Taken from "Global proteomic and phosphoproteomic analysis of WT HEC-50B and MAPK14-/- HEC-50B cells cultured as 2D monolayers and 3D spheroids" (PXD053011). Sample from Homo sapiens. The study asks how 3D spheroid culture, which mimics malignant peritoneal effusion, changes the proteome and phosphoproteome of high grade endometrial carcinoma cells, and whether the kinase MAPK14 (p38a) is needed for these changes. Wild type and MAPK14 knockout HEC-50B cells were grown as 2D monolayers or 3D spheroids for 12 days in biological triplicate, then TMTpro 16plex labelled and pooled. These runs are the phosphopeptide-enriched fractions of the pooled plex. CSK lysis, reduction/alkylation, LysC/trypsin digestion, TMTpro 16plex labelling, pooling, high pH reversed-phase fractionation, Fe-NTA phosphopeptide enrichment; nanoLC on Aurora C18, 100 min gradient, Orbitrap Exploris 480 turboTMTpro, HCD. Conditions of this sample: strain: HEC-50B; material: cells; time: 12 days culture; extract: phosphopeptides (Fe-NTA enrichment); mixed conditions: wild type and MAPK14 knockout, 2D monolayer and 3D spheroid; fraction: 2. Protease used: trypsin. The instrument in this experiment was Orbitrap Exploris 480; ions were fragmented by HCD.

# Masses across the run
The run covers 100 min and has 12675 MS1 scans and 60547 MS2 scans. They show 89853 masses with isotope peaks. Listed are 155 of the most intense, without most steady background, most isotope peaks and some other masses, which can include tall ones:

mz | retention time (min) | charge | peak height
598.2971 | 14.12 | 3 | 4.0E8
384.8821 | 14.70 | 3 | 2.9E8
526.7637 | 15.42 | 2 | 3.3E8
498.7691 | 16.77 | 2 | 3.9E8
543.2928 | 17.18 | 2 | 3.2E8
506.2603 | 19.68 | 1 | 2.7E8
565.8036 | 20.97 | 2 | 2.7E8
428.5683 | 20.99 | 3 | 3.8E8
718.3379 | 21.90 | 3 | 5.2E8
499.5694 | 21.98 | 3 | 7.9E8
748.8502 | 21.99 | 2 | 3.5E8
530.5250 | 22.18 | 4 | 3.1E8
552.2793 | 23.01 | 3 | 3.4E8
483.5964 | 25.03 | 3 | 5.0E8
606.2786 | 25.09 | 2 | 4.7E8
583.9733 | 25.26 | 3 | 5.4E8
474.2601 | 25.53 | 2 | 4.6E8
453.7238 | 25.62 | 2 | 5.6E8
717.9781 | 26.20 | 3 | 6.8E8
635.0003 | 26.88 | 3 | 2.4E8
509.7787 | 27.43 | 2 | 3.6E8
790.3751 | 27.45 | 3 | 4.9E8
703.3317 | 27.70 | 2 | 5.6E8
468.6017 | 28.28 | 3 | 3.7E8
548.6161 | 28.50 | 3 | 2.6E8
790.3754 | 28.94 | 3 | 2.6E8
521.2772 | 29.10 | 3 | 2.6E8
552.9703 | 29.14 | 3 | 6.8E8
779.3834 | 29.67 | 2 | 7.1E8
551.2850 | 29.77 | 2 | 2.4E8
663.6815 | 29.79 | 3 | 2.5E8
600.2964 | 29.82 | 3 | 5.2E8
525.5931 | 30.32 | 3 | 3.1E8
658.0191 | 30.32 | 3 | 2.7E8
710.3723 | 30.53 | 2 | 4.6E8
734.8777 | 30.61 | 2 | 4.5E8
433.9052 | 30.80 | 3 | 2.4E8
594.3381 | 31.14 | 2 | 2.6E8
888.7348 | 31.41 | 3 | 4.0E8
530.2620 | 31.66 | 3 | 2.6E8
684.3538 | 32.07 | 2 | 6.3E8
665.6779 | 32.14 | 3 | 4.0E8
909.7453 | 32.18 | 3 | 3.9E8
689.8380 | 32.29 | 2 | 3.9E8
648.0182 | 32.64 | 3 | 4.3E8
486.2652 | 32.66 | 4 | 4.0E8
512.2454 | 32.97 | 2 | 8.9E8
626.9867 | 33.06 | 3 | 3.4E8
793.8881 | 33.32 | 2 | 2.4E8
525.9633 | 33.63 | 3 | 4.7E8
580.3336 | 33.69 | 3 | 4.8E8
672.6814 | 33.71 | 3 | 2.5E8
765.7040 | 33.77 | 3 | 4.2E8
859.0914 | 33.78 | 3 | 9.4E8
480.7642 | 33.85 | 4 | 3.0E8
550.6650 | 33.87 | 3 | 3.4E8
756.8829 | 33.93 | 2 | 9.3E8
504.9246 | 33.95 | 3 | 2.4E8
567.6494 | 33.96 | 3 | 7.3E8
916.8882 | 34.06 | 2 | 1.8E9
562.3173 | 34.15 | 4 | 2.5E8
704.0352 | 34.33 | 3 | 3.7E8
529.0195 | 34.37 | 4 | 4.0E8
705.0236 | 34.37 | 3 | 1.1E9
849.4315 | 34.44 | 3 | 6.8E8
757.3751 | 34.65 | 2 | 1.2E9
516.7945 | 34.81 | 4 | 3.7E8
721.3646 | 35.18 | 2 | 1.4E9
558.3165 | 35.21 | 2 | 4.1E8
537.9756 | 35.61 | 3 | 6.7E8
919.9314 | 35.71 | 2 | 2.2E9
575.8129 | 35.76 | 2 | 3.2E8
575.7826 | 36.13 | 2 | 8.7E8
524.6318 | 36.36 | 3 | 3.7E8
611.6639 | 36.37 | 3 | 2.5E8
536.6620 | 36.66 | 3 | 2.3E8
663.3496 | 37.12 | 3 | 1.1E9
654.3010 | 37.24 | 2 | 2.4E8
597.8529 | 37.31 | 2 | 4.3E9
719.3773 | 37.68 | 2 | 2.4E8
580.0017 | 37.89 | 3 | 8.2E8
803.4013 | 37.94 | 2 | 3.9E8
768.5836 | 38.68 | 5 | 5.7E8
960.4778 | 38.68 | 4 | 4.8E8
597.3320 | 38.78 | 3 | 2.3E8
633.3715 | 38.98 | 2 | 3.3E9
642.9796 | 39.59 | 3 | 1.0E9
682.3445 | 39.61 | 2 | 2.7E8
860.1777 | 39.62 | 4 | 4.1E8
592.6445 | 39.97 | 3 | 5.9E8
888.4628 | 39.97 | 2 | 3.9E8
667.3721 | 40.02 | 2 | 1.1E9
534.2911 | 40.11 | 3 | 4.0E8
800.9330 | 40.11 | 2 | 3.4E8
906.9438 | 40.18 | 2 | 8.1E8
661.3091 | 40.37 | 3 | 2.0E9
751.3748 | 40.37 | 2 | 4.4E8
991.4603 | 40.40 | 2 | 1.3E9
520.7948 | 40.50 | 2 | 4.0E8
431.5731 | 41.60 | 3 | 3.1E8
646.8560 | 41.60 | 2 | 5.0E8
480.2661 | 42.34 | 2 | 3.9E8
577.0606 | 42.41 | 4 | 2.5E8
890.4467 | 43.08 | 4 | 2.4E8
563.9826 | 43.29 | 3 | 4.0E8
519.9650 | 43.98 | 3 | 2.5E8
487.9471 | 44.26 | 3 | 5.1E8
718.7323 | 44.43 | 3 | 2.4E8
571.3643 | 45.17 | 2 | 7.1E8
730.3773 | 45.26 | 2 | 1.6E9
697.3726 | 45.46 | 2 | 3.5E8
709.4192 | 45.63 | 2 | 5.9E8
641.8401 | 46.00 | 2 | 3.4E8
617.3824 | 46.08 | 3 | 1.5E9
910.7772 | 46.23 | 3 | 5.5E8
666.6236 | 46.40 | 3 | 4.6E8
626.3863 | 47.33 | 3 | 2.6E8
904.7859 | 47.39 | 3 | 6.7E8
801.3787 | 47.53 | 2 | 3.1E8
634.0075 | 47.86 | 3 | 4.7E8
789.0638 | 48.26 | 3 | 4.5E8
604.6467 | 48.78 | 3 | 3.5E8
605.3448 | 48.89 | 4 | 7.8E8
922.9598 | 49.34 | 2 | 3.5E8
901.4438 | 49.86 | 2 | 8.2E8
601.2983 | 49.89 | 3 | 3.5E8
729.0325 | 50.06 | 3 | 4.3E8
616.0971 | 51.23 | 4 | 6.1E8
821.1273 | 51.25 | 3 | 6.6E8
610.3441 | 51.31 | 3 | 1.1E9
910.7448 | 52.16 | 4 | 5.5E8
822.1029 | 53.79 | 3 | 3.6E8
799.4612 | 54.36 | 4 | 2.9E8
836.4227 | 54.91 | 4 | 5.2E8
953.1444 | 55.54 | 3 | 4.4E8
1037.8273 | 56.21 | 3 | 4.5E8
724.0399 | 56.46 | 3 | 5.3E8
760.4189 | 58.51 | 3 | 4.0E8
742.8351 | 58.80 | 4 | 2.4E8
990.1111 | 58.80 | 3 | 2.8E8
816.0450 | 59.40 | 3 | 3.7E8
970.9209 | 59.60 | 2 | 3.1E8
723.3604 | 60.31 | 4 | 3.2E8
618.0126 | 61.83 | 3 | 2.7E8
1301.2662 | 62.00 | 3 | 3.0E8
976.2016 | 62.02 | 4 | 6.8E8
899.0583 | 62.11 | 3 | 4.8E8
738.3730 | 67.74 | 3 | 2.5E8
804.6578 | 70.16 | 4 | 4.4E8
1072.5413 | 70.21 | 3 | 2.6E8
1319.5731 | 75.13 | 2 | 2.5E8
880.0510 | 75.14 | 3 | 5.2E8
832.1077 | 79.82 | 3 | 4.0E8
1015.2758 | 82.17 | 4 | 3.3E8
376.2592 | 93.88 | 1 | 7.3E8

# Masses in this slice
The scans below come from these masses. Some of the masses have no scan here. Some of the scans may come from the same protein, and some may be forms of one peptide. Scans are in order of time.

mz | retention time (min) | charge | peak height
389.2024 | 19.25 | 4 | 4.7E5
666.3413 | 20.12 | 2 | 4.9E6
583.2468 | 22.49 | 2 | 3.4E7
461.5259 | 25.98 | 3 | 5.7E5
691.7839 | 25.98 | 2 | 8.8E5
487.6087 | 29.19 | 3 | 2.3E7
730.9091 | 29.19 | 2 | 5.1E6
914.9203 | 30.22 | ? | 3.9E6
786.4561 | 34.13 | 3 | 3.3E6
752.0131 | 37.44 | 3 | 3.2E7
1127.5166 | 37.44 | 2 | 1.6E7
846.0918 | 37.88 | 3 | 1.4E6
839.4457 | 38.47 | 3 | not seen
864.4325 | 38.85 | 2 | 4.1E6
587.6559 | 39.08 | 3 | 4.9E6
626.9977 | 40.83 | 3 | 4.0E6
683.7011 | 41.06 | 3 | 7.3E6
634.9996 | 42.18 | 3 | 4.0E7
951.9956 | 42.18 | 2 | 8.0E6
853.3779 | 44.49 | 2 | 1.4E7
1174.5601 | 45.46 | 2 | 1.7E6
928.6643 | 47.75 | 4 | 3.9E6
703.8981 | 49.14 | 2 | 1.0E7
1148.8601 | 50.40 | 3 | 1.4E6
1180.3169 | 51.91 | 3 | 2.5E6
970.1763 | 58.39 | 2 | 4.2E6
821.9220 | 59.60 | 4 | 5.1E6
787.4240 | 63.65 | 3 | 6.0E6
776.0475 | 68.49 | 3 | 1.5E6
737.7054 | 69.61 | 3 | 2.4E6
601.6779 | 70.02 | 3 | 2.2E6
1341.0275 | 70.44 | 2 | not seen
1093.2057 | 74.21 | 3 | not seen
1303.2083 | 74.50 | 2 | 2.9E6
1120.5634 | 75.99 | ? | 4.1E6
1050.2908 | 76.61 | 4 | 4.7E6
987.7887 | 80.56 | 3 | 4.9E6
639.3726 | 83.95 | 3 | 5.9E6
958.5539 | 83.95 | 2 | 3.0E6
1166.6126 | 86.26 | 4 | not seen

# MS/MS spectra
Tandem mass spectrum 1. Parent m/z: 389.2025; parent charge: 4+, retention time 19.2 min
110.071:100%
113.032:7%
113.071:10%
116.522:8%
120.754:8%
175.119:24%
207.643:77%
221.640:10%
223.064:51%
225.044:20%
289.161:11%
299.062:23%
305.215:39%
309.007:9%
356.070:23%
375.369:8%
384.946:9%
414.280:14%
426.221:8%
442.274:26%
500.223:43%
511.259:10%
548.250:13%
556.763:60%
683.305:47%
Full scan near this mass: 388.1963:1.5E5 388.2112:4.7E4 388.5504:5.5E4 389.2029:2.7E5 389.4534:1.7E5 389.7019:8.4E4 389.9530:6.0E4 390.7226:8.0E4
Explained peaks: 175.119 = y1, 289.161 = y2, 426.221 = y3, 683.305 = y5, 500.223 = y7(2+), 556.763 = y8(2+), 442.274 = b1, 221.640 = b1(2+), 548.250 = y8-17(2+), 414.280 = a1, 384.946 = parent-17(4+), 110.071 = Imm-H, 305.215 = whole tag
Sequences that fit:
- (+304.21)-HLC(+57.02)RPC(+57.02)HNR: 99%

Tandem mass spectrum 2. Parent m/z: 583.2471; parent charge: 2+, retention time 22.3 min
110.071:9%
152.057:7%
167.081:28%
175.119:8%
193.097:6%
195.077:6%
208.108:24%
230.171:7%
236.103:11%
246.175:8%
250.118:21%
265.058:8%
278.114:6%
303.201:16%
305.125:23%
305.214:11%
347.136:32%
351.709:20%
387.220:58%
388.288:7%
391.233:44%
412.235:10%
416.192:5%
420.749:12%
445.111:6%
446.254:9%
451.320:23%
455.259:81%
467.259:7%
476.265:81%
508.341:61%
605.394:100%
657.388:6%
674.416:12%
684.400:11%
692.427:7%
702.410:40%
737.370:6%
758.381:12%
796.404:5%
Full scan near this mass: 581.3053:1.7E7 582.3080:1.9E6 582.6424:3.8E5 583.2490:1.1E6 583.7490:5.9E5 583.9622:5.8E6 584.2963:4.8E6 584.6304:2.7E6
Explained peaks: 451.320 = y1, 508.341 = y2, 605.394 = y3, 692.427 = y4, 674.416 = y4-18, 305.214 = whole tag
Sequences that fit:
- (+42.01)-S(+79.97)S(+79.97)PSPGK(+304.21): 75%
- (+42.01)-SS(+79.97)PS(+79.97)PGK(+304.21): 20%

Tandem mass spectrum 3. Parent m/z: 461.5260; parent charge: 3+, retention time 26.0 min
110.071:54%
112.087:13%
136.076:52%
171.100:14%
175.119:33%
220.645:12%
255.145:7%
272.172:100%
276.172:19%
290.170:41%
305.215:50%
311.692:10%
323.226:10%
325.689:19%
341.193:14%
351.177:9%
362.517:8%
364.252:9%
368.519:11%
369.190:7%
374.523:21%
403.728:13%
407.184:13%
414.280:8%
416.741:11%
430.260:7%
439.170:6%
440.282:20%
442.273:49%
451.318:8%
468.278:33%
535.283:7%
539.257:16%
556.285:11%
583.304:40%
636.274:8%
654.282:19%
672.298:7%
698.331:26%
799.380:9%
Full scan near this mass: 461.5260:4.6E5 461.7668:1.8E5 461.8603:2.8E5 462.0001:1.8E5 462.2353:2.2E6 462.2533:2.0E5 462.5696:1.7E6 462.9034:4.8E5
Explained peaks: 175.119 = y1, 272.172 = y2, 439.170 = y3, 583.304 = b2, 698.331 = b3, 255.145 = y2-17, 341.193 = y3-98, 171.100 = y3-98(2+), 112.087 = Imm-R-17, 136.076 = Imm-Y, 305.215 = whole tag
Sequences that fit:
- (+304.21)-DYDDMS(+79.97)PR: 85%
- (+304.21)-YDDDMS(+79.97)PR: 10%

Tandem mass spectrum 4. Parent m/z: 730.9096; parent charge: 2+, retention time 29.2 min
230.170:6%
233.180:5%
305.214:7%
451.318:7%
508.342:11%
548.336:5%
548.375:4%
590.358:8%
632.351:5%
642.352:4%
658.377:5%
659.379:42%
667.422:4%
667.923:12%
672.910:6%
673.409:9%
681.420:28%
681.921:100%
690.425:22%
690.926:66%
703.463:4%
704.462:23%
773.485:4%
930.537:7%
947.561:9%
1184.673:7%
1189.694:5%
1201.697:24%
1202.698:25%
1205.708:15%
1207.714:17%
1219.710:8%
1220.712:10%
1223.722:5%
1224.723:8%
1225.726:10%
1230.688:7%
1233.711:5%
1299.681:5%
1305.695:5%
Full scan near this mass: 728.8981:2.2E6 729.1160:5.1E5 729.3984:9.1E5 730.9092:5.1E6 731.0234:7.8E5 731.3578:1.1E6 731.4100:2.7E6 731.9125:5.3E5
Explained peaks: 451.318 = y1, 508.342 = y2, 704.462 = y4, 590.358 = b2, 773.485 = y5-98, 659.379 = b3-98, 681.921 = parent-98(2+), 305.214 = whole tag
Sequences that fit:
- (+304.21)-ERS(+79.97)PVGK(+304.21): 99%

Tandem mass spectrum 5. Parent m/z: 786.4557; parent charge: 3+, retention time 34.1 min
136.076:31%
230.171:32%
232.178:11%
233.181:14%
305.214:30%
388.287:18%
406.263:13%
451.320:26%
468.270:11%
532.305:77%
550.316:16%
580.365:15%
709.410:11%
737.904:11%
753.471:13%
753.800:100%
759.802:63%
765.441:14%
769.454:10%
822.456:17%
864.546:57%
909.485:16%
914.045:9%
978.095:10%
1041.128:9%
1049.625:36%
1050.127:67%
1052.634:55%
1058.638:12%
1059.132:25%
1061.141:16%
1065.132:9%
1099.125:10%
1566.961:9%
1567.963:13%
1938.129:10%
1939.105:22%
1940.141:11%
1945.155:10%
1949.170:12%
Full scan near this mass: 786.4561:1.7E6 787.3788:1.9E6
Explained peaks: 451.320 = y1, 580.365 = y2, 709.410 = y3, 864.546 = y7(2+), 406.263 = b1, 532.305 = b3-98, 753.800 = parent-98(3+), 305.214 = whole tag
Sequences that fit:
- (+304.21)-TGS(+79.97)PGK(+304.21)K(+304.21)EEK(+304.21): 99%

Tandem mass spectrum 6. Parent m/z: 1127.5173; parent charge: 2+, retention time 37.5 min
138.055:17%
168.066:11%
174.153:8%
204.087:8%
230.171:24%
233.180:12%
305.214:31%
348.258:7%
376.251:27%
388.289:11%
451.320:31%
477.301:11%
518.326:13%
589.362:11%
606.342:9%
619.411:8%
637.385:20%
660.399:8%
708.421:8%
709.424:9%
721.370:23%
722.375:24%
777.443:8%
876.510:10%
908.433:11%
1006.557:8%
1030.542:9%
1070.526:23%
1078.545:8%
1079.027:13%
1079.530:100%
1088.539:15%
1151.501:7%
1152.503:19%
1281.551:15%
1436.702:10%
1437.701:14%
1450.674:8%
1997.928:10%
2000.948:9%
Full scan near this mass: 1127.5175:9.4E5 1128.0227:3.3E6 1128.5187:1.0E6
Explained peaks: 451.320 = y1, 637.385 = y3, 708.421 = y4, 376.251 = b1, 477.301 = b2, 606.342 = b3, 721.370 = b4, 1151.501 = b8, 777.443 = y5-98, 876.510 = y6-98, 348.258 = a1, 305.214 = whole tag
Sequences that fit:
- (+304.21)-ATEDGEEDEVS(+79.97)AGEK(+304.21): 99%

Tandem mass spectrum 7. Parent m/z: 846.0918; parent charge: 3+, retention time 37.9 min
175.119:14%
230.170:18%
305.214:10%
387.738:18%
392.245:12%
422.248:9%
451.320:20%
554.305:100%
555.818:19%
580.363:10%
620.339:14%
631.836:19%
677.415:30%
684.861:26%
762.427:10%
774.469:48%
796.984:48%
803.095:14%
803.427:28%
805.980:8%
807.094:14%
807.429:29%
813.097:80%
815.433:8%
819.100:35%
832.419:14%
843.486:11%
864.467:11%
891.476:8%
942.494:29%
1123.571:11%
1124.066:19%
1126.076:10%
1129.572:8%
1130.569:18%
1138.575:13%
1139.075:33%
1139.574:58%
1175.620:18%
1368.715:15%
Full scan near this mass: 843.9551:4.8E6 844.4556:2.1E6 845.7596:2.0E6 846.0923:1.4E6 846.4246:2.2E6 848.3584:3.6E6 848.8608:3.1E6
Explained peaks: 175.119 = y1, 554.305 = y6, 392.245 = b1, 762.427 = b4, 891.476 = b5, 631.836 = b8(2+), 864.467 = b13(2+), 1175.620 = y13-98, 942.494 = b15-98(2+), 813.097 = parent-98(3+), 305.214 = whole tag
Sequences that fit:
- (+304.21)-SLQEEQSRPPTAVSS(+79.97)PGGPAR picked at isotope +1: 80%
- (+304.21)-SLQEEQSRPPTAVS(+79.97)SPGGPAR picked at isotope +1: 10%

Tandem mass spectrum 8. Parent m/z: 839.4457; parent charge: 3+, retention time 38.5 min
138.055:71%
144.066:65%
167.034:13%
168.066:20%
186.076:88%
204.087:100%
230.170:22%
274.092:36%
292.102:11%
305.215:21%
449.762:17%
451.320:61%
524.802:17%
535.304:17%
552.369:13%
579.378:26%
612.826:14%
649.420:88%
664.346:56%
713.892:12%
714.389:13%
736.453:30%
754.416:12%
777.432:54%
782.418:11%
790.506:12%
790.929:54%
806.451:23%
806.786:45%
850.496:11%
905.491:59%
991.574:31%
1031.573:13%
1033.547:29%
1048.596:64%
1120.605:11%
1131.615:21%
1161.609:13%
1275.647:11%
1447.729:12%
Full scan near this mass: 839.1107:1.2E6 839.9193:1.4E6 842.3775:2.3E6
Explained peaks: 451.320 = y1, 579.378 = y2, 991.574 = y6, 449.762 = b5-98(2+), 713.892 = b10-98(2+), 806.451 = parent-98(3+), 305.215 = whole tag, 714.389 = b10-98(2+) isotope, 806.786 = parent-98(3+) isotope
Sequences that fit:
- (+304.21)-RRPS(+79.97)DENTIAPSEVQK(+304.21) picked at isotope +1: 65%
- (+304.21)-RRPSDENT(+79.97)IAPSEVQK(+304.21) picked at isotope +1: 10%

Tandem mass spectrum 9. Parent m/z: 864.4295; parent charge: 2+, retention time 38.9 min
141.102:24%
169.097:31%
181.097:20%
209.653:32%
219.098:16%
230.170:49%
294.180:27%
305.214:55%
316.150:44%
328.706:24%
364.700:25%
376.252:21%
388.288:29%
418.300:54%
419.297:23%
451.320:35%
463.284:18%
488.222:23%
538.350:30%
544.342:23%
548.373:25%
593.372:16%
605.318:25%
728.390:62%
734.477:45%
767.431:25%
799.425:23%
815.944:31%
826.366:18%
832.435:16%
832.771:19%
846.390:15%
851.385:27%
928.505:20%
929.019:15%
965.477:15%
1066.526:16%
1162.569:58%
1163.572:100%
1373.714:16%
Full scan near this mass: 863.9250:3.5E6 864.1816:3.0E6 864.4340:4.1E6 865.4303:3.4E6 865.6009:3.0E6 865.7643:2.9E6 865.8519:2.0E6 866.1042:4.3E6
Explained peaks: none
Sequences that fit: no confident match

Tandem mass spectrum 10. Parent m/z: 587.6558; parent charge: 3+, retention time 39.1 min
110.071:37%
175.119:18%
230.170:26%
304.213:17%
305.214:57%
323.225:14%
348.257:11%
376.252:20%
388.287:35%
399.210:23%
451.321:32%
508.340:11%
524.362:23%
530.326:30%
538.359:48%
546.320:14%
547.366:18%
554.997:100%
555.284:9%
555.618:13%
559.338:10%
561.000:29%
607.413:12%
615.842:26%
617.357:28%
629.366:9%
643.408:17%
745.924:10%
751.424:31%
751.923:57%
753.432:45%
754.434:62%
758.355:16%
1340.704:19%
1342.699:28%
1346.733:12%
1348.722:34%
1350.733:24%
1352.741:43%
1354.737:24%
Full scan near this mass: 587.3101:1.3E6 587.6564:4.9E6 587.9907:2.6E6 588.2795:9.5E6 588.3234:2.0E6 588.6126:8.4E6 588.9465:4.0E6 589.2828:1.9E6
Explained peaks: 451.321 = y1, 607.413 = y2, 304.213 = y2(2+), 559.338 = y7(2+), 629.366 = y9-98(2+), 546.320 = b3-98, 617.357 = b4-98, 554.997 = parent-98(3+), 305.214 = whole tag
Sequences that fit:
- (+304.21)-TAS(+79.97)APNLDRK(+304.21): 95%

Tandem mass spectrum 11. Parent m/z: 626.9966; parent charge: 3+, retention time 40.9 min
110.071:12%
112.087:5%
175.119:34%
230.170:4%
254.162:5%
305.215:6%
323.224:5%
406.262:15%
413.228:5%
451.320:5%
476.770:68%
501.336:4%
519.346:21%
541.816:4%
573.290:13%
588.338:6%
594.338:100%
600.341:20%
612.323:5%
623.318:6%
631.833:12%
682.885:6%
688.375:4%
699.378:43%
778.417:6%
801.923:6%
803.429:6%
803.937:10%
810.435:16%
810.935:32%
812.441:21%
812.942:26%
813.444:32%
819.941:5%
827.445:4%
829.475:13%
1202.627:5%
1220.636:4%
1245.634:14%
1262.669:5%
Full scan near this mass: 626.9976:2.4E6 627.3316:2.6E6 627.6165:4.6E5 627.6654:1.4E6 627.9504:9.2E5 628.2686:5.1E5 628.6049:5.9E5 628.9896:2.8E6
Explained peaks: 175.119 = y1, 699.378 = y6, 476.770 = y8(2+), 406.262 = b1, 519.346 = b2, 1262.669 = y12-98, 631.833 = y12-98(2+), 688.375 = y13-98(2+), 501.336 = b2-18, 829.475 = b6-98, 541.816 = b8-98(2+), 682.885 = b11-98(2+), 594.338 = parent-98(3+), 254.162 = int PR, 112.087 = Imm-R-17, 305.215 = whole tag
Sequences that fit:
- (+304.21)-TLPSGS(+79.97)PRPGQLER: 85%
- (+304.21)-TLPS(+79.97)GSPRPGQLER: 5%

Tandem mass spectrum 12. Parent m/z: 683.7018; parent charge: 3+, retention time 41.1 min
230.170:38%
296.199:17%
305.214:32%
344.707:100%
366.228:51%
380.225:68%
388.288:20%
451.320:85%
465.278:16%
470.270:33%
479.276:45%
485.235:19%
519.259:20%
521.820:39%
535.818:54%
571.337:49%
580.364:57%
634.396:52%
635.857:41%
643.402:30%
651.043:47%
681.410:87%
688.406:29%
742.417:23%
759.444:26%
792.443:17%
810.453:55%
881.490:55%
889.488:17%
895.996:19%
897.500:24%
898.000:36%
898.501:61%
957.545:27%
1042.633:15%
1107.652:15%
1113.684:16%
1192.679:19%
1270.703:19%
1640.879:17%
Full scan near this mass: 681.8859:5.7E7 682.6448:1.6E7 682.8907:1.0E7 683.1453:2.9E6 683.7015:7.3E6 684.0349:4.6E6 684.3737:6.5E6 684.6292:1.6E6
Explained peaks: 451.320 = y1, 580.364 = y2, 681.410 = y3, 810.453 = y4, 881.490 = y5, 1192.679 = y8, 792.443 = y4-18, 688.406 = b4-98, 344.707 = b4-98(2+), 759.444 = b5-98, 380.225 = b5-98(2+), 957.545 = b7-98, 479.276 = b7-98(2+), 519.259 = b7-18(2+), 535.818 = b8-98(2+), 571.337 = b9-98(2+), 1270.703 = b10-98, 635.857 = b10-98(2+), 651.043 = parent-98(3+), 305.214 = whole tag
Sequences that fit:
- (+304.21)-RSAS(+79.97)APTLAETEK(+304.21): 90%
- (+304.21)-RS(+79.97)ASAPTLAETEK(+304.21): 10%

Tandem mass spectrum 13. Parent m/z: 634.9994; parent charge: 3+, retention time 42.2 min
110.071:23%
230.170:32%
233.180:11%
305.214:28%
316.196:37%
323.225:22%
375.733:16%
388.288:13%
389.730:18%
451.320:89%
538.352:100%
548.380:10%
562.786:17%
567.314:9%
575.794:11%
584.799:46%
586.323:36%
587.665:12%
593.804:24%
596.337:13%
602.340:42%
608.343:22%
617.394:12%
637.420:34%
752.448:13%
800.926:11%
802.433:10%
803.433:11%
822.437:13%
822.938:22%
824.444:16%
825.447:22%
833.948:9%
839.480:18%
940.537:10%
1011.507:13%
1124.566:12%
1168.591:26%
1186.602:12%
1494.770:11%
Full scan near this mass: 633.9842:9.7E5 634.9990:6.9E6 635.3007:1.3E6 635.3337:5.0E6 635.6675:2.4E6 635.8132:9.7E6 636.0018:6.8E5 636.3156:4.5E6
Explained peaks: 451.320 = y1, 538.352 = y2, 637.420 = y3, 752.448 = y4, 839.480 = y5, 316.196 = b3-98(2+), 389.730 = b4-98(2+), 1168.591 = b8-98, 584.799 = b8-98(2+), 602.340 = parent-98(3+), 305.214 = whole tag
Sequences that fit:
- (+304.21)-RTS(+79.97)FSTSDVSK(+304.21): 85%
- (+304.21)-RT(+79.97)SFSTSDVSK(+304.21): 10%

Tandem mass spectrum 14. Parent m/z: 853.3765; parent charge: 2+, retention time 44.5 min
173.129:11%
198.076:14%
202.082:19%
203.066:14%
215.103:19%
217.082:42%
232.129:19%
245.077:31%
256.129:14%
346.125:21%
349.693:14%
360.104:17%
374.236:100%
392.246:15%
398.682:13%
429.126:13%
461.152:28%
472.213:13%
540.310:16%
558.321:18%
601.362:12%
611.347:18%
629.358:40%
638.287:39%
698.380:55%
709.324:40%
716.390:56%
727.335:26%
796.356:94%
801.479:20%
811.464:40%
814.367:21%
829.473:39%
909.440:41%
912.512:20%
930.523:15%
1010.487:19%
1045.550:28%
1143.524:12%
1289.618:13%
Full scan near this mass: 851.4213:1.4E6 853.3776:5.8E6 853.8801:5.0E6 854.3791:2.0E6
Explained peaks: 232.129 = y2, 472.213 = b1, 727.335 = b4, 814.367 = b5, 1143.524 = b8, 215.103 = y2-17, 558.321 = b3-98, 638.287 = b3-18, 629.358 = b4-98, 709.324 = b4-18, 716.390 = b5-98, 796.356 = b5-18, 829.473 = b6-98, 909.440 = b6-18, 930.523 = b7-98, 1010.487 = b7-18, 1045.550 = b8-98, 1289.618 = b10-98, 202.082 = int SN, 203.066 = int DS, 217.082 = int TD, 245.077 = int DE, 256.129 = int PSA, 346.125 = int TDE, 360.104 = int DED, 461.152 = int TDED
Sequences that fit:
- (+304.21)-S(+79.97)PSASITDEDSNV: 98%

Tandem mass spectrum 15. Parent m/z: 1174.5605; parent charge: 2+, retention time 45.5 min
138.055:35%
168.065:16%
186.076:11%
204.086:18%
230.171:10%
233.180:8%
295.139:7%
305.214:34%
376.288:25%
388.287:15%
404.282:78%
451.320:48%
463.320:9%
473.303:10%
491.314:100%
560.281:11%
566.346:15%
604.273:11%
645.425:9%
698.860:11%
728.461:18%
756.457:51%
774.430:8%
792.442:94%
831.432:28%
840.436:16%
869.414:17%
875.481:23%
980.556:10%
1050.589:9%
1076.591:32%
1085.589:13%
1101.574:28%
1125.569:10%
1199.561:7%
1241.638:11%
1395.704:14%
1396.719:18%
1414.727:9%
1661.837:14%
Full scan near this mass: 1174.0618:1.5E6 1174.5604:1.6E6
Explained peaks: 451.320 = y1, 566.346 = y2, 792.442 = y4, 1199.561 = y7, 404.282 = b1, 491.314 = b2, 756.457 = b5, 774.430 = y4-18, 875.481 = y5-98, 1101.574 = y7-98, 473.303 = b2-18, 1050.589 = b9-98, 376.288 = a1, 463.320 = a2, 728.461 = a5, 305.214 = whole tag
Sequences that fit:
- (+304.21)-VSPPAPGS(+79.97)APET(+79.97)PEDK(+304.21) picked at isotope +1: 99%

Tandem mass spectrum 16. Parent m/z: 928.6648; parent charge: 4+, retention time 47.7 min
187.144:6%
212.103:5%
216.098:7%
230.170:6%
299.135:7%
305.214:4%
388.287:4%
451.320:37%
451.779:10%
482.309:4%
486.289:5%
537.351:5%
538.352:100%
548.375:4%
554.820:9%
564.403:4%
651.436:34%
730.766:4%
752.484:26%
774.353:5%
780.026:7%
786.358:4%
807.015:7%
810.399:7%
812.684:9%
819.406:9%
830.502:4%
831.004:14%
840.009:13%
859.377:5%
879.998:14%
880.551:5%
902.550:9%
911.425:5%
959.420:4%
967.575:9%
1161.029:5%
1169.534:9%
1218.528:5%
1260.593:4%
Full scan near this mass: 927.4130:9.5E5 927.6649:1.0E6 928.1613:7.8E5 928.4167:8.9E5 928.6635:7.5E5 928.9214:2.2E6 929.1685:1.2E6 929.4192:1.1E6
Explained peaks: 451.320 = y1, 538.352 = y2, 651.436 = y3, 752.484 = y4, 967.575 = y6, 902.550 = b5, 451.779 = b5(2+), 1161.029 = y18-18(2+), 486.289 = b6-98(2+), 554.820 = b7-98(2+), 216.098 = int SQ, 305.214 = whole tag
Sequences that fit:
- (+304.21)-RGLRDS(+79.97)HS(+79.97)S(+79.97)EEDEASSQTDLSQTISK(+304.21): 10%
- (+304.21)-RGLRDS(+79.97)HSS(+79.97)EEDEAS(+79.97)SQTDLSQTISK(+304.21): 10%
- (+304.21)-RGLRDS(+79.97)HSS(+79.97)EEDEASS(+79.97)QTDLSQTISK(+304.21): 10%
- (+304.21)-RGLRDS(+79.97)HS(+79.97)SEEDEAS(+79.97)SQTDLSQTISK(+304.21): 10%

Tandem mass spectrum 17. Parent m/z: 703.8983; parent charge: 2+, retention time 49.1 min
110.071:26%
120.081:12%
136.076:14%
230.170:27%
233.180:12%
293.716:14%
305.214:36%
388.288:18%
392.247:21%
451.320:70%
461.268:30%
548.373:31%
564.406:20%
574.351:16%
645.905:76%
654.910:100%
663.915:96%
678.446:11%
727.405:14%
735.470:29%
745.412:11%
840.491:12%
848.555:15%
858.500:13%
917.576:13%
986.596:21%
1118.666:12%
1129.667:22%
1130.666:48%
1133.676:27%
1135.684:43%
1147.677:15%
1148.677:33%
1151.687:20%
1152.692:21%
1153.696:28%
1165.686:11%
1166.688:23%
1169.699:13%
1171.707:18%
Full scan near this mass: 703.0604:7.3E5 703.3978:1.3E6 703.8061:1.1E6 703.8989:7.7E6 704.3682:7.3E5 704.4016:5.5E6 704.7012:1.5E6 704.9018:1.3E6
Explained peaks: 451.320 = y1, 564.406 = y2, 678.446 = y3, 735.470 = y4, 848.555 = y5, 392.247 = b1, 917.576 = y6-98, 461.268 = b2-98, 574.351 = b3-98, 745.412 = b5-98, 858.500 = b6-98, 654.910 = parent-98(2+), 305.214 = whole tag
Sequences that fit:
- (+304.21)-SS(+79.97)LGNLK(+304.21): 99%

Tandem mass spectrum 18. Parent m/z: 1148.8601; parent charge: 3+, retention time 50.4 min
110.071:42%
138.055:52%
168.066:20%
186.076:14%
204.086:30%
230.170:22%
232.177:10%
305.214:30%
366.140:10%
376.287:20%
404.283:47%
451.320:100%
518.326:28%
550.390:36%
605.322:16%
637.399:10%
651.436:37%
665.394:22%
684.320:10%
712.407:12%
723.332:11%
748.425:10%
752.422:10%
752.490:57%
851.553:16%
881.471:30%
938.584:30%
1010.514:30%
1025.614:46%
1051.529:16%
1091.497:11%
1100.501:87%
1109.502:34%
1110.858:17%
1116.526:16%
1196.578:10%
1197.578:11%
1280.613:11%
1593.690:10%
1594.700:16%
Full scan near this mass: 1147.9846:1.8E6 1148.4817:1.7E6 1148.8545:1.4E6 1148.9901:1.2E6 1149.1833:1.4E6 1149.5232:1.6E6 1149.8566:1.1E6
Explained peaks: 451.320 = y1, 550.390 = y2, 651.436 = y3, 752.490 = y4, 851.553 = y5, 938.584 = y6, 1025.614 = y7, 404.283 = b1, 518.326 = b2, 665.394 = b3, 752.422 = b4, 881.471 = b5, 1010.514 = b6, 1196.578 = b8, 376.287 = a1, 637.399 = a3, 110.071 = Imm-H, 305.214 = whole tag, 1197.578 = b8 isotope
Sequences that fit:
- (+304.21)-VNFSEEGETEEDDQDS(+79.97)SHSSVTTVK(+304.21): 45%
- (+304.21)-VNFSEEGETEEDDQDSS(+79.97)HSSVTTVK(+304.21): 30%
- (+304.21)-VNFSEEGET(+79.97)EEDDQDSSHSSVTTVK(+304.21): 15%

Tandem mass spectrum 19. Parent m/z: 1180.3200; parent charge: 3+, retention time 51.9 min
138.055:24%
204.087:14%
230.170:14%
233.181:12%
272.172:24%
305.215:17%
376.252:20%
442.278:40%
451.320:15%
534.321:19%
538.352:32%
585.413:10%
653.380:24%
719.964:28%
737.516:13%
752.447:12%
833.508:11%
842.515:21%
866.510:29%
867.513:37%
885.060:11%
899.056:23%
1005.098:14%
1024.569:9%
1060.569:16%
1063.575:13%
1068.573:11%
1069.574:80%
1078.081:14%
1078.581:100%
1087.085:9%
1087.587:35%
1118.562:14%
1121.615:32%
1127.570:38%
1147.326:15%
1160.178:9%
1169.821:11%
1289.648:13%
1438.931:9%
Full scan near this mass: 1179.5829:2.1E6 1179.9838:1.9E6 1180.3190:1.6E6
Explained peaks: 451.320 = y1, 538.352 = y2, 653.380 = y3, 752.447 = y4, 1024.569 = y7, 1121.615 = y8, 737.516 = b1, 1169.821 = b2, 585.413 = b2(2+), 1438.931 = b5, 719.964 = b5(2+), 842.515 = b8(2+), 899.056 = b9(2+), 1005.098 = b11(2+), 833.508 = b8-18(2+), 1160.178 = b15-98(2+), 1147.326 = parent-98(3+), 305.215 = whole tag
Sequences that fit:
- (+304.21)-K(+304.21)K(+304.21)PGDASSLPDAGLS(+79.97)PGSQVDSK(+304.21) picked at isotope +1: 99%

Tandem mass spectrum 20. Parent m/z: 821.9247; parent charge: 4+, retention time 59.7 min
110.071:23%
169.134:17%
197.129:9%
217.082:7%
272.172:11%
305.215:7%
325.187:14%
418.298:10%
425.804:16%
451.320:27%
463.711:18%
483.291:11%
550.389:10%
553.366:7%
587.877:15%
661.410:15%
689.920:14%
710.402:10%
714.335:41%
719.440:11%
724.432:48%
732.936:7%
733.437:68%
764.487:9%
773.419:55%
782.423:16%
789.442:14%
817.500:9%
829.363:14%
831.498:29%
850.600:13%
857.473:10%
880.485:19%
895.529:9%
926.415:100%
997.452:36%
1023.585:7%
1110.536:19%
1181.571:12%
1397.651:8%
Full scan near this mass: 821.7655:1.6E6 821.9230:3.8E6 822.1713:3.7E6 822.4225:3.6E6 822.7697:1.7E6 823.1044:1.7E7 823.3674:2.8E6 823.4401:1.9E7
Explained peaks: 272.172 = y2, 714.335 = y6, 829.363 = y7, 926.415 = y8, 463.711 = y8(2+), 997.452 = y9, 1110.536 = y10, 1181.571 = y11, 1397.651 = y13, 418.298 = b1, 850.600 = b2, 425.804 = b2(2+), 553.366 = b5(2+), 710.402 = b7(2+), 782.423 = b9(2+), 880.485 = b11(2+), 587.877 = b6-98(2+), 661.410 = b7-98(2+), 689.920 = b8-98(2+), 733.437 = b9-98(2+), 773.419 = b9-18(2+), 831.498 = b11-98(2+), 895.529 = b12-98(2+), 169.134 = int PV-28, 197.129 = int PV, 217.082 = int SE, 325.187 = int PVQ, 110.071 = Imm-H, 305.215 = whole tag
Sequences that fit:
- (+304.21)-LK(+304.21)PSAS(+79.97)FGSPVQSEALAPDSMSHPR: 80%
- (+304.21)-LK(+304.21)PS(+79.97)ASFGSPVQSEALAPDSMSHPR: 20%

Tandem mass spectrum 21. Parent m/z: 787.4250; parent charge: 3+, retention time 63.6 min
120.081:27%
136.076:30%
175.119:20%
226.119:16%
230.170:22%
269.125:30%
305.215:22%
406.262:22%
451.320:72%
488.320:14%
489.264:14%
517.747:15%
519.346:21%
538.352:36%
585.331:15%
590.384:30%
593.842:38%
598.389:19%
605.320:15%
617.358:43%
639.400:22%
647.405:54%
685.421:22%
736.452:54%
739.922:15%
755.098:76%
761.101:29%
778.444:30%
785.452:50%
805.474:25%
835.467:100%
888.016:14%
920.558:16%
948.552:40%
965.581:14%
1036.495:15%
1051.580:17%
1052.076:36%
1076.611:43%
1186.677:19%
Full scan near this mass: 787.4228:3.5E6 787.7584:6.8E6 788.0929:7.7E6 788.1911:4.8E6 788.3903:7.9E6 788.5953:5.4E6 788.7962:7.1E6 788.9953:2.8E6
Explained peaks: 451.320 = y1, 538.352 = y2, 639.400 = y3, 736.452 = y4, 406.262 = b1, 519.346 = b2, 590.384 = b3, 647.405 = b4, 778.444 = b5, 835.467 = b6, 948.552 = b7, 1076.611 = b8, 805.474 = y5-98, 1186.677 = y9-98, 593.842 = y9-98(2+), 920.558 = a7, 226.119 = int QP, 269.125 = int PGN, 305.215 = whole tag
Sequences that fit:
- (+304.21)-TLAGMGLQPGNIS(+79.97)PTSK(+304.21): 99%

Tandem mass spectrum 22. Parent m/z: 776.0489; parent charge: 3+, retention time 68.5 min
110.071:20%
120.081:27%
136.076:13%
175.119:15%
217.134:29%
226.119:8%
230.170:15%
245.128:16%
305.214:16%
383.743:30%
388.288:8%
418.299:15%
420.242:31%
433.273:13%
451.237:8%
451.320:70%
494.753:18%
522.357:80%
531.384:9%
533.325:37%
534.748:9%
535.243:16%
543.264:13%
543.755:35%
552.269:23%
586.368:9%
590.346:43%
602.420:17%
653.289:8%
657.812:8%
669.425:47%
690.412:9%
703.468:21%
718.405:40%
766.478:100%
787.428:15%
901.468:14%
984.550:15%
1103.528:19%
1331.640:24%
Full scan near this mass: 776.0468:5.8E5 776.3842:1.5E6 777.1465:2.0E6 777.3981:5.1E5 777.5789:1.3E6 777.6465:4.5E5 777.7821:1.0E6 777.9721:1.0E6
Explained peaks: 451.320 = y1, 522.357 = y2, 669.425 = y3, 766.478 = y4, 383.743 = y4(2+), 420.242 = b1, 533.325 = b2, 590.346 = b3, 718.405 = b4, 787.428 = b5-98, 901.468 = b6-98, 1103.528 = b8-98, 1331.640 = b10-98, 690.412 = a4, 217.134 = int PF-28, 245.128 = int PF, 120.081 = Imm-F, 305.214 = whole tag
Sequences that fit:
- (+304.21)-DLGQS(+79.97)NSDLDMPFAK(+304.21): 95%
Another precursor seems to contribute: (+304.21)-ILATPPQEDAPSVDIANIR/3 at m/z 775.43, with 175.119 = y1, 531.384 = b2, 586.368 = y5, 602.420 = b3, 703.468 = b4, 984.550 = y9

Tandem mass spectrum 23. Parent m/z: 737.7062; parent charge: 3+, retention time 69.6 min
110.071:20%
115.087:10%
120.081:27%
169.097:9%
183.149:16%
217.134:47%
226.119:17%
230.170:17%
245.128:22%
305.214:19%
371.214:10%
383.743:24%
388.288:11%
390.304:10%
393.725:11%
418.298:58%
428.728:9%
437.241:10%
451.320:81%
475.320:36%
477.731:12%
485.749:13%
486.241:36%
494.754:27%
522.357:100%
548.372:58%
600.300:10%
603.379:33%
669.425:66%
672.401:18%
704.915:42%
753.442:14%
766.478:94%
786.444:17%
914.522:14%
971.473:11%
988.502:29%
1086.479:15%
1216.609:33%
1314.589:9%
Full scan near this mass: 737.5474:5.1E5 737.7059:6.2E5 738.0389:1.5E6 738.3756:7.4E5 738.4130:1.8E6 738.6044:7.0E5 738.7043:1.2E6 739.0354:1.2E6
Relative to scan 22, this peptide measures about 115.03 Da lighter. Shared peaks include scan 22's y1, y2, y3, y4 and y4(2+). Shifted by that mass: scan 22's b2 to 418.298 (b1 here), b3 to 475.320 (b2 here), b4 to 603.379 (b3 here).
Explained peaks: 451.320 = y1, 522.357 = y2, 669.425 = y3, 766.478 = y4, 383.743 = y4(2+), 418.298 = b1, 475.320 = b2, 603.379 = b3, 1086.479 = b7, 1314.589 = b9, 672.401 = b4-98, 786.444 = b5-98, 988.502 = b7-98, 1216.609 = b9-98, 390.304 = a1, 217.134 = int PF-28, 245.128 = int PF, 120.081 = Imm-F, 305.214 = whole tag
Sequences that fit:
- (+304.21)-LGQS(+79.97)NSDLDMPFAK(+304.21): 98%

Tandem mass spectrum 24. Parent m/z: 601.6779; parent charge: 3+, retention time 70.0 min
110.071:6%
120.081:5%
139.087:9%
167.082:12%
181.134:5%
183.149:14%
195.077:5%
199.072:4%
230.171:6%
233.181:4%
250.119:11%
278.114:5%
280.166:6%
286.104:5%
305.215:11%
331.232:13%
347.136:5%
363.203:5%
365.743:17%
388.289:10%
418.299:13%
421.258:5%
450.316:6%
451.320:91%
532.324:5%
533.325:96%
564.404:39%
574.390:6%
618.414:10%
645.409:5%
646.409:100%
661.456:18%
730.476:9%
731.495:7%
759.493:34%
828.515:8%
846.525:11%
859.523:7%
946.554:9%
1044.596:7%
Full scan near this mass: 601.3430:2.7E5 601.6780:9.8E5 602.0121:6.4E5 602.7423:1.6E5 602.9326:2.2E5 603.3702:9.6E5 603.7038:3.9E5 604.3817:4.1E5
Explained peaks: 451.320 = y1, 564.404 = y2, 661.456 = y3, 331.232 = y3(2+), 418.299 = b1, 533.325 = b2, 646.409 = b3, 759.493 = b4, 846.525 = b5, 730.476 = y4-98, 365.743 = y4-98(2+), 859.523 = y5-98, 946.554 = y6-98, 828.515 = b5-18, 1044.596 = b7-98, 618.414 = a3, 731.495 = a4, 305.215 = whole tag
Sequences that fit:
- (+304.21)-LDLISES(+79.97)PIK(+304.21): 99%

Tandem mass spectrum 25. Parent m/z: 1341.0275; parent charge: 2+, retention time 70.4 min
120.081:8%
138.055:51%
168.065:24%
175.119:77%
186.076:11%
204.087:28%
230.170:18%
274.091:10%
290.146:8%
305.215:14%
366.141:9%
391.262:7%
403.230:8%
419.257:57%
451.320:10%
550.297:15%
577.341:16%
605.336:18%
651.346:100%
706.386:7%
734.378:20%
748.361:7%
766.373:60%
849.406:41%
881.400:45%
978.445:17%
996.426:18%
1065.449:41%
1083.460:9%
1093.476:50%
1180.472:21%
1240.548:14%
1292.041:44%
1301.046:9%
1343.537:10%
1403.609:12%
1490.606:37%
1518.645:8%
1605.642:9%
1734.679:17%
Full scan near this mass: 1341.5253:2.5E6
Explained peaks: 175.119 = y1, 290.146 = y2, 403.230 = y3, 550.297 = y4, 651.346 = y5, 766.373 = y6, 881.400 = y7, 996.426 = y8, 419.257 = b1, 605.336 = b2, 734.378 = b3, 849.406 = b4, 978.445 = b5, 1093.476 = b6, 1240.548 = b7, 1403.609 = b8, 1518.645 = b9, 748.361 = y6-18, 1065.449 = y9-98, 1180.472 = y10-98, 1343.537 = y11-98, 1490.606 = y12-98, 1605.642 = y13-98, 1734.679 = y14-98, 391.262 = a1, 577.341 = a2, 706.386 = a3, 1292.041 = parent-98(2+), 120.081 = Imm-F, 305.215 = whole tag
Sequences that fit:
- (+304.21)-NWEDEDFYDS(+79.97)DDDTFLDR: 99%

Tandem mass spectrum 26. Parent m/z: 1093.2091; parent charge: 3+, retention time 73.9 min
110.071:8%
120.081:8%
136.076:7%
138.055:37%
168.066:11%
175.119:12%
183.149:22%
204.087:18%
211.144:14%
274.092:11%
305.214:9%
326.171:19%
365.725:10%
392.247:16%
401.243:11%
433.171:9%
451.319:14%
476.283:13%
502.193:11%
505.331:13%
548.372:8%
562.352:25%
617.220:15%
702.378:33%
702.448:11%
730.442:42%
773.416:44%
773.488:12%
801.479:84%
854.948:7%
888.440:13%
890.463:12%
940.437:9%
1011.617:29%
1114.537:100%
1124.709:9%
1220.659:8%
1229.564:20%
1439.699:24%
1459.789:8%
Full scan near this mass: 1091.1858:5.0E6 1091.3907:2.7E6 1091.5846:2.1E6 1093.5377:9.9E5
Explained peaks: 175.119 = y1, 476.283 = y4, 702.378 = y6, 773.416 = y7, 888.440 = y8, 1114.537 = y10, 1229.564 = y11, 1439.699 = y13, 392.247 = b1, 505.331 = b2, 562.352 = b3, 730.442 = b5, 801.479 = b6, 1011.617 = b8, 1124.709 = b9, 702.448 = a5, 773.488 = a6, 183.149 = int PI-28, 211.144 = int PI, 326.171 = int DPI, 433.171 = int PYGD, 136.076 = Imm-Y, 305.214 = whole tag
Sequences that fit:
- (+304.21)-SLGPAAPIIDS(+79.97)PYGDPIDPEDAPESITR: 85%

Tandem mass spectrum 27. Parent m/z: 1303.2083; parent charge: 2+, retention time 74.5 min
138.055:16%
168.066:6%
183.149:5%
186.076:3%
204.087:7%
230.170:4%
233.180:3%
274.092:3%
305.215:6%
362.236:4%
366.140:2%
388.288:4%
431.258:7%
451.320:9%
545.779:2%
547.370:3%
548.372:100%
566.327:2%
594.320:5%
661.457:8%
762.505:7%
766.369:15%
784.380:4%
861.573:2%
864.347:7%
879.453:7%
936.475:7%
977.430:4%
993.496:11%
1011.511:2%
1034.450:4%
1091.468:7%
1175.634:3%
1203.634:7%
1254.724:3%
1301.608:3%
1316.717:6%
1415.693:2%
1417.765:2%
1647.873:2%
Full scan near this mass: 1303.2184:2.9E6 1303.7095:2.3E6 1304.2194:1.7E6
Explained peaks: 451.320 = y1, 548.372 = y2, 661.457 = y3, 762.505 = y4, 861.573 = y5, 362.236 = b1, 864.347 = b5, 977.430 = b6, 1034.450 = b7, 1091.468 = b8, 1301.608 = b10, 431.258 = b2-98, 594.320 = b3-98, 766.369 = b5-98, 879.453 = b6-98, 936.475 = b7-98, 993.496 = b8-98, 1203.634 = b10-98, 1316.717 = b11-98, 1417.765 = b12-98, 305.215 = whole tag
Sequences that fit:
- (+304.21)-GS(+79.97)YGDLGGPIITTQVTIPK(+304.21): 99%

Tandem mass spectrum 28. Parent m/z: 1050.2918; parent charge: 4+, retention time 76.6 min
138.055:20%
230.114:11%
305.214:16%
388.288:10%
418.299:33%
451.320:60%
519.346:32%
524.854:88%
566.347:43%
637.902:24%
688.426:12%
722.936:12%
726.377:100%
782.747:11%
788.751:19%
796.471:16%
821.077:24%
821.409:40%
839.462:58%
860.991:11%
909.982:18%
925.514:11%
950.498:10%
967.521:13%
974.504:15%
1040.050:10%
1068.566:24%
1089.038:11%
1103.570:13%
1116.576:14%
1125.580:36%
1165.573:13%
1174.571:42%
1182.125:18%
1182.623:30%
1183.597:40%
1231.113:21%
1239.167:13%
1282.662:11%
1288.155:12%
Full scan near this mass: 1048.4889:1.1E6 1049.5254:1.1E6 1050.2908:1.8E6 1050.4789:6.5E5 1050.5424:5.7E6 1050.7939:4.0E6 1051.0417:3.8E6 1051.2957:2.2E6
Explained peaks: 451.320 = y1, 566.347 = y2, 726.377 = y3, 839.462 = y4, 967.521 = y5, 1068.566 = y6, 1183.597 = y7, 1282.662 = y8, 418.299 = b1, 519.346 = b2, 524.854 = b4(2+), 637.902 = b6(2+), 688.426 = b7(2+), 909.982 = b10(2+), 974.504 = b11(2+), 1089.038 = b13(2+), 1174.571 = b15(2+), 1231.113 = b16(2+), 950.498 = y5-17, 722.936 = b8-98(2+), 796.471 = b9-98(2+), 860.991 = b10-98(2+), 925.514 = b11-98(2+), 1040.050 = b13-98(2+), 1125.580 = b15-98(2+), 1182.125 = b16-98(2+), 230.114 = int TQ, 305.214 = whole tag, 1182.623 = b16-98(2+) isotope
Sequences that fit:
- (+304.21)-LTPK(+304.21)PETS(+79.97)FEENDGNIILGATVDTQLC(+57.02)DK(+304.21): 90%
- (+304.21)-LTPK(+304.21)PET(+79.97)SFEENDGNIILGATVDTQLC(+57.02)DK(+304.21): 10%

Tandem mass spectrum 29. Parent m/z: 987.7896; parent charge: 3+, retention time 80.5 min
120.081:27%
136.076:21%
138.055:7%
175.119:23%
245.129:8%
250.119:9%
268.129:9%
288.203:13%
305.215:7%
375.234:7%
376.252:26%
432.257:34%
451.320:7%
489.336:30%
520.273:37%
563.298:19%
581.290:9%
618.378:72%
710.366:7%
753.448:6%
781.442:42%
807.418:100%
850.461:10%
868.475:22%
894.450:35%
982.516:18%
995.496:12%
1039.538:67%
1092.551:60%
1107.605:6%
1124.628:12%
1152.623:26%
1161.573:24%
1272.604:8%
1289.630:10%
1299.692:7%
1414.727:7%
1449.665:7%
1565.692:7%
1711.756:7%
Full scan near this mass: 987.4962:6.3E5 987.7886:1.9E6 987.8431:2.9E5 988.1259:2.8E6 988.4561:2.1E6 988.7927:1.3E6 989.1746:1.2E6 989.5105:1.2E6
Explained peaks: 175.119 = y1, 288.203 = y2, 375.234 = y3, 432.257 = y4, 563.298 = y5, 710.366 = y6, 807.418 = y7, 894.450 = y8, 995.496 = y9, 1092.551 = y10, 376.252 = b1, 489.336 = b2, 618.378 = b3, 781.442 = b4, 868.475 = b5, 982.516 = b6, 1039.538 = b7, 1152.623 = b8, 1299.692 = b9, 1414.727 = b10, 1161.573 = y11-98, 581.290 = y11-98(2+), 1289.630 = y12-98, 1449.665 = y13-98, 1711.756 = y15-98, 850.461 = b5-18, 753.448 = a4, 1124.628 = a8, 245.129 = int PF, 120.081 = Imm-F, 136.076 = Imm-Y, 305.215 = whole tag
Sequences that fit:
- (+304.21)-ALEYSNGIFDC(+57.02)QS(+79.97)PTSPFMGSLR: 99%

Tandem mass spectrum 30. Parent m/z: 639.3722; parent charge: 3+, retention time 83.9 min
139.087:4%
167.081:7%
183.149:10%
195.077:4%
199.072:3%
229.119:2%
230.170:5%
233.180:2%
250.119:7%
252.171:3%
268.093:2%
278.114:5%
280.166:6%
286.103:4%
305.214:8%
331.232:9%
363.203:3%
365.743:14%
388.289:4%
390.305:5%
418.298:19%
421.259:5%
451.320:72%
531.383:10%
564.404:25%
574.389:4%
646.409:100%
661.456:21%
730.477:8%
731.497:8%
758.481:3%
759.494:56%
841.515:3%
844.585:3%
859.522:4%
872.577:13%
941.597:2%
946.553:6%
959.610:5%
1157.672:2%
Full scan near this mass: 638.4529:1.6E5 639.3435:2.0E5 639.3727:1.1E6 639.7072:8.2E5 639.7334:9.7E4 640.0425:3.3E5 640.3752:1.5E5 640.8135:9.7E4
Against scan 24, this peptide measures about 113.08 Da heavier. Shared peaks include scan 24's b1, y1, y2, y3 and y3(2+). Shifted by that mass: scan 24's b2 to 646.409 (b3 here), b3 to 759.494 (b4 here), b4 to 872.577 (b5 here), b5 to 959.610 (b6 here).
Explained peaks: 451.320 = y1, 564.404 = y2, 661.456 = y3, 331.232 = y3(2+), 418.298 = b1, 531.383 = b2, 646.409 = b3, 759.494 = b4, 872.577 = b5, 959.610 = b6, 730.477 = y4-98, 365.743 = y4-98(2+), 859.522 = y5-98, 946.553 = y6-98, 941.597 = b6-18, 1157.672 = b8-98, 390.305 = a1, 731.497 = a4, 844.585 = a5, 229.119 = int LD, 305.214 = whole tag
Sequences that fit:
- (+304.21)-ILDLISES(+79.97)PIK(+304.21): 99%

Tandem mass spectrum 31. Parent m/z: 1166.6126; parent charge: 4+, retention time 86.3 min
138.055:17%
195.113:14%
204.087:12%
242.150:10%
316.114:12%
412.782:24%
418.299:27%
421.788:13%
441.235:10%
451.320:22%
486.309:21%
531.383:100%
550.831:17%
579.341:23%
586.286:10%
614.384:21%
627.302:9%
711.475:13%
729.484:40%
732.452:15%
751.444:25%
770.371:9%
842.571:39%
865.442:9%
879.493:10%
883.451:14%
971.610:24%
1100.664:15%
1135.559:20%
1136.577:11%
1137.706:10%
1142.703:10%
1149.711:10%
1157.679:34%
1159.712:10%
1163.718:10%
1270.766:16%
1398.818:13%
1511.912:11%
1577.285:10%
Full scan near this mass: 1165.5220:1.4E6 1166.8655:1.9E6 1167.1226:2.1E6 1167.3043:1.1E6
Explained peaks: 451.320 = y1, 614.384 = y2, 751.444 = y3, 1135.559 = y16(2+), 418.299 = b1, 531.383 = b2, 729.484 = b4, 842.571 = b5, 971.610 = b6, 1100.664 = b7, 1157.679 = b8, 1270.766 = b9, 1398.818 = b10, 1511.912 = b11, 711.475 = b4-18, 242.150 = int LQ, 316.114 = int EEG, 441.235 = int PTLE, 586.286 = int PTATSQ, 627.302 = int PTLEEG
Sequences that fit:
- (+304.21)-IIPTLEEGLQLPSPTATSQLPLESDAVEC(+57.02)LNYQHYK(+304.21): 90%

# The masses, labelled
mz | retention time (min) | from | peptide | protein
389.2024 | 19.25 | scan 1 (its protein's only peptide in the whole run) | (+304.21)-HLC(+57.02)RPC(+57.02)HNR | LIMS1 (or a close relative) (rests on one peptide)
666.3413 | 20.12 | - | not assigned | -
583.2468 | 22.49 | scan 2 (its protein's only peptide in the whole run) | (+42.01)-S(+79.97)S(+79.97)PSPGK(+304.21) (site uncertain) | UBE2H (rests on one peptide)
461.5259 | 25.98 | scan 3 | (+304.21)-DYDDMS(+79.97)PR | HNRNPK
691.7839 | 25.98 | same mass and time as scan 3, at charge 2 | (+304.21)-DYDDMS(+79.97)PR | HNRNPK
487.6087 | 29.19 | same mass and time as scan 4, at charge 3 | (+304.21)-ERS(+79.97)PVGK(+304.21) | TOR1AIP1
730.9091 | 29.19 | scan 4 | (+304.21)-ERS(+79.97)PVGK(+304.21) | TOR1AIP1
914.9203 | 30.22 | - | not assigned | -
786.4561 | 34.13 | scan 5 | (+304.21)-TGS(+79.97)PGK(+304.21)K(+304.21)EEK(+304.21) | ARID4B
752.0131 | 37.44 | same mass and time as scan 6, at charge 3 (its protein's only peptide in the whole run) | (+304.21)-ATEDGEEDEVS(+79.97)AGEK(+304.21) | FANCD2 (rests on one peptide)
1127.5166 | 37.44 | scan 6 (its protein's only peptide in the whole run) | (+304.21)-ATEDGEEDEVS(+79.97)AGEK(+304.21) | FANCD2 (rests on one peptide)
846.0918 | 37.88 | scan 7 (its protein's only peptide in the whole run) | (+304.21)-SLQEEQSRPPTAVSS(+79.97)PGGPAR picked at isotope +1 (site uncertain) | SLC4A1AP (rests on one peptide)
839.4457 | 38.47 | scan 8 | (+304.21)-RRPS(+79.97)DENTIAPSEVQK(+304.21) picked at isotope +1 (uncertain) | PPFIBP1, if the peptide is right
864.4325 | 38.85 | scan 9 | not assigned | -
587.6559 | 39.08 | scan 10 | (+304.21)-TAS(+79.97)APNLDRK(+304.21) | a variant or close relative of PPFIBP1
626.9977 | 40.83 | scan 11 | (+304.21)-TLPSGS(+79.97)PRPGQLER (site uncertain) | MYO9B
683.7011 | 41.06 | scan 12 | (+304.21)-RSAS(+79.97)APTLAETEK(+304.21) (site uncertain) | a variant or close relative of PPFIBP1
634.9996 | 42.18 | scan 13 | (+304.21)-RTS(+79.97)FSTSDVSK(+304.21) (site uncertain) | MYO9B
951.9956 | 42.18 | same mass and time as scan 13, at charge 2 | (+304.21)-RTS(+79.97)FSTSDVSK(+304.21) (site uncertain) | MYO9B
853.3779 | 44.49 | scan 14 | (+304.21)-S(+79.97)PSASITDEDSNV | PPFIBP1
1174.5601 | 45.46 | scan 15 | (+304.21)-VSPPAPGS(+79.97)APET(+79.97)PEDK(+304.21) picked at isotope +1 | MYO9B
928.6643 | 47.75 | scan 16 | (+304.21)-RGLRDS(+79.97)HS(+79.97)S(+79.97)EEDEASSQTDLSQTISK(+304.21) (only a guess) | TOR1AIP1, if the peptide is right
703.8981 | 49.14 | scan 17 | (+304.21)-SS(+79.97)LGNLK(+304.21) | PPFIBP1
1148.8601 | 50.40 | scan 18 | (+304.21)-VNFSEEGETEEDDQDS(+79.97)SHSSVTTVK(+304.21) (site uncertain) | TOR1AIP1
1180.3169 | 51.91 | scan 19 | (+304.21)-K(+304.21)K(+304.21)PGDASSLPDAGLS(+79.97)PGSQVDSK(+304.21) picked at isotope +1 | MYO9B
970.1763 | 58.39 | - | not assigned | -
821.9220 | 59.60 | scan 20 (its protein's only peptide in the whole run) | (+304.21)-LK(+304.21)PSAS(+79.97)FGSPVQSEALAPDSMSHPR (site uncertain) | BLTP3A (rests on one peptide)
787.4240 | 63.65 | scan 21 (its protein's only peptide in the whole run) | (+304.21)-TLAGMGLQPGNIS(+79.97)PTSK(+304.21) | PRKCH (rests on one peptide)
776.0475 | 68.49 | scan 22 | (+304.21)-DLGQS(+79.97)NSDLDMPFAK(+304.21) | PPFIBP1
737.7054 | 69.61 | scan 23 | (+304.21)-LGQS(+79.97)NSDLDMPFAK(+304.21) | PPFIBP1
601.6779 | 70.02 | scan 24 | (+304.21)-LDLISES(+79.97)PIK(+304.21) | HNRNPK
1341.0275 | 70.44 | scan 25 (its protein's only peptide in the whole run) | (+304.21)-NWEDEDFYDS(+79.97)DDDTFLDR | SLC4A1AP (rests on one peptide)
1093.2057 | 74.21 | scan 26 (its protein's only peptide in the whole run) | (+304.21)-SLGPAAPIIDS(+79.97)PYGDPIDPEDAPESITR | CSTF2T (rests on one peptide)
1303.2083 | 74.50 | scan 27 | (+304.21)-GS(+79.97)YGDLGGPIITTQVTIPK(+304.21) | HNRNPK
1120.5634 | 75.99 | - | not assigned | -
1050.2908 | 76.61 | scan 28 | (+304.21)-LTPK(+304.21)PETS(+79.97)FEENDGNIILGATVDTQLC(+57.02)DK(+304.21) (site uncertain) | PPFIBP1
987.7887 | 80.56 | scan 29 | (+304.21)-ALEYSNGIFDC(+57.02)QS(+79.97)PTSPFMGSLR | PPFIBP1
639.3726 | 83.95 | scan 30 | (+304.21)-ILDLISES(+79.97)PIK(+304.21) | HNRNPK
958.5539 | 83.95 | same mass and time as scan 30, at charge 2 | (+304.21)-ILDLISES(+79.97)PIK(+304.21) | HNRNPK
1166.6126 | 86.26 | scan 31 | (+304.21)-IIPTLEEGLQLPSPTATSQLPLESDAVEC(+57.02)LNYQHYK(+304.21) | HNRNPK

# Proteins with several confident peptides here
- Scans 3, 24, 27, 30 and 31: 5 peptides of Heterogeneous nuclear ribonucleoprotein K (HNRNPK, P61978). These scans cover residues 104-139, 209-219, 279-286 and 378-396 of its 463 residues.
- Scans 4 and 18: 2 peptides of Torsin-1A-interacting protein 1 (TOR1AIP1, Q5JTV8). These scans cover residues 77-83 and 212-236 of its 583 residues. Scan 16 may belong here too.
- Scans 7 and 25: 2 peptides of Kanadaptin (SLC4A1AP, Q9BWU0). These scans cover residues 76-96 and 403-420 of its 742 residues.
- Scans 10, 12, 14, 17, 22, 23, 28 and 29: 8 peptides of Liprin-beta-1 (PPFIBP1, Q86W92) or of its close relatives. Scan 8 may belong here too.
- Scans 11, 13, 15 and 19: 4 peptides of Unconventional myosin-IXb (MYO9B, Q13459). These scans cover residues 1237-1250, 1260-1275, 1352-1362 and 1391-1413 of its 2157 residues.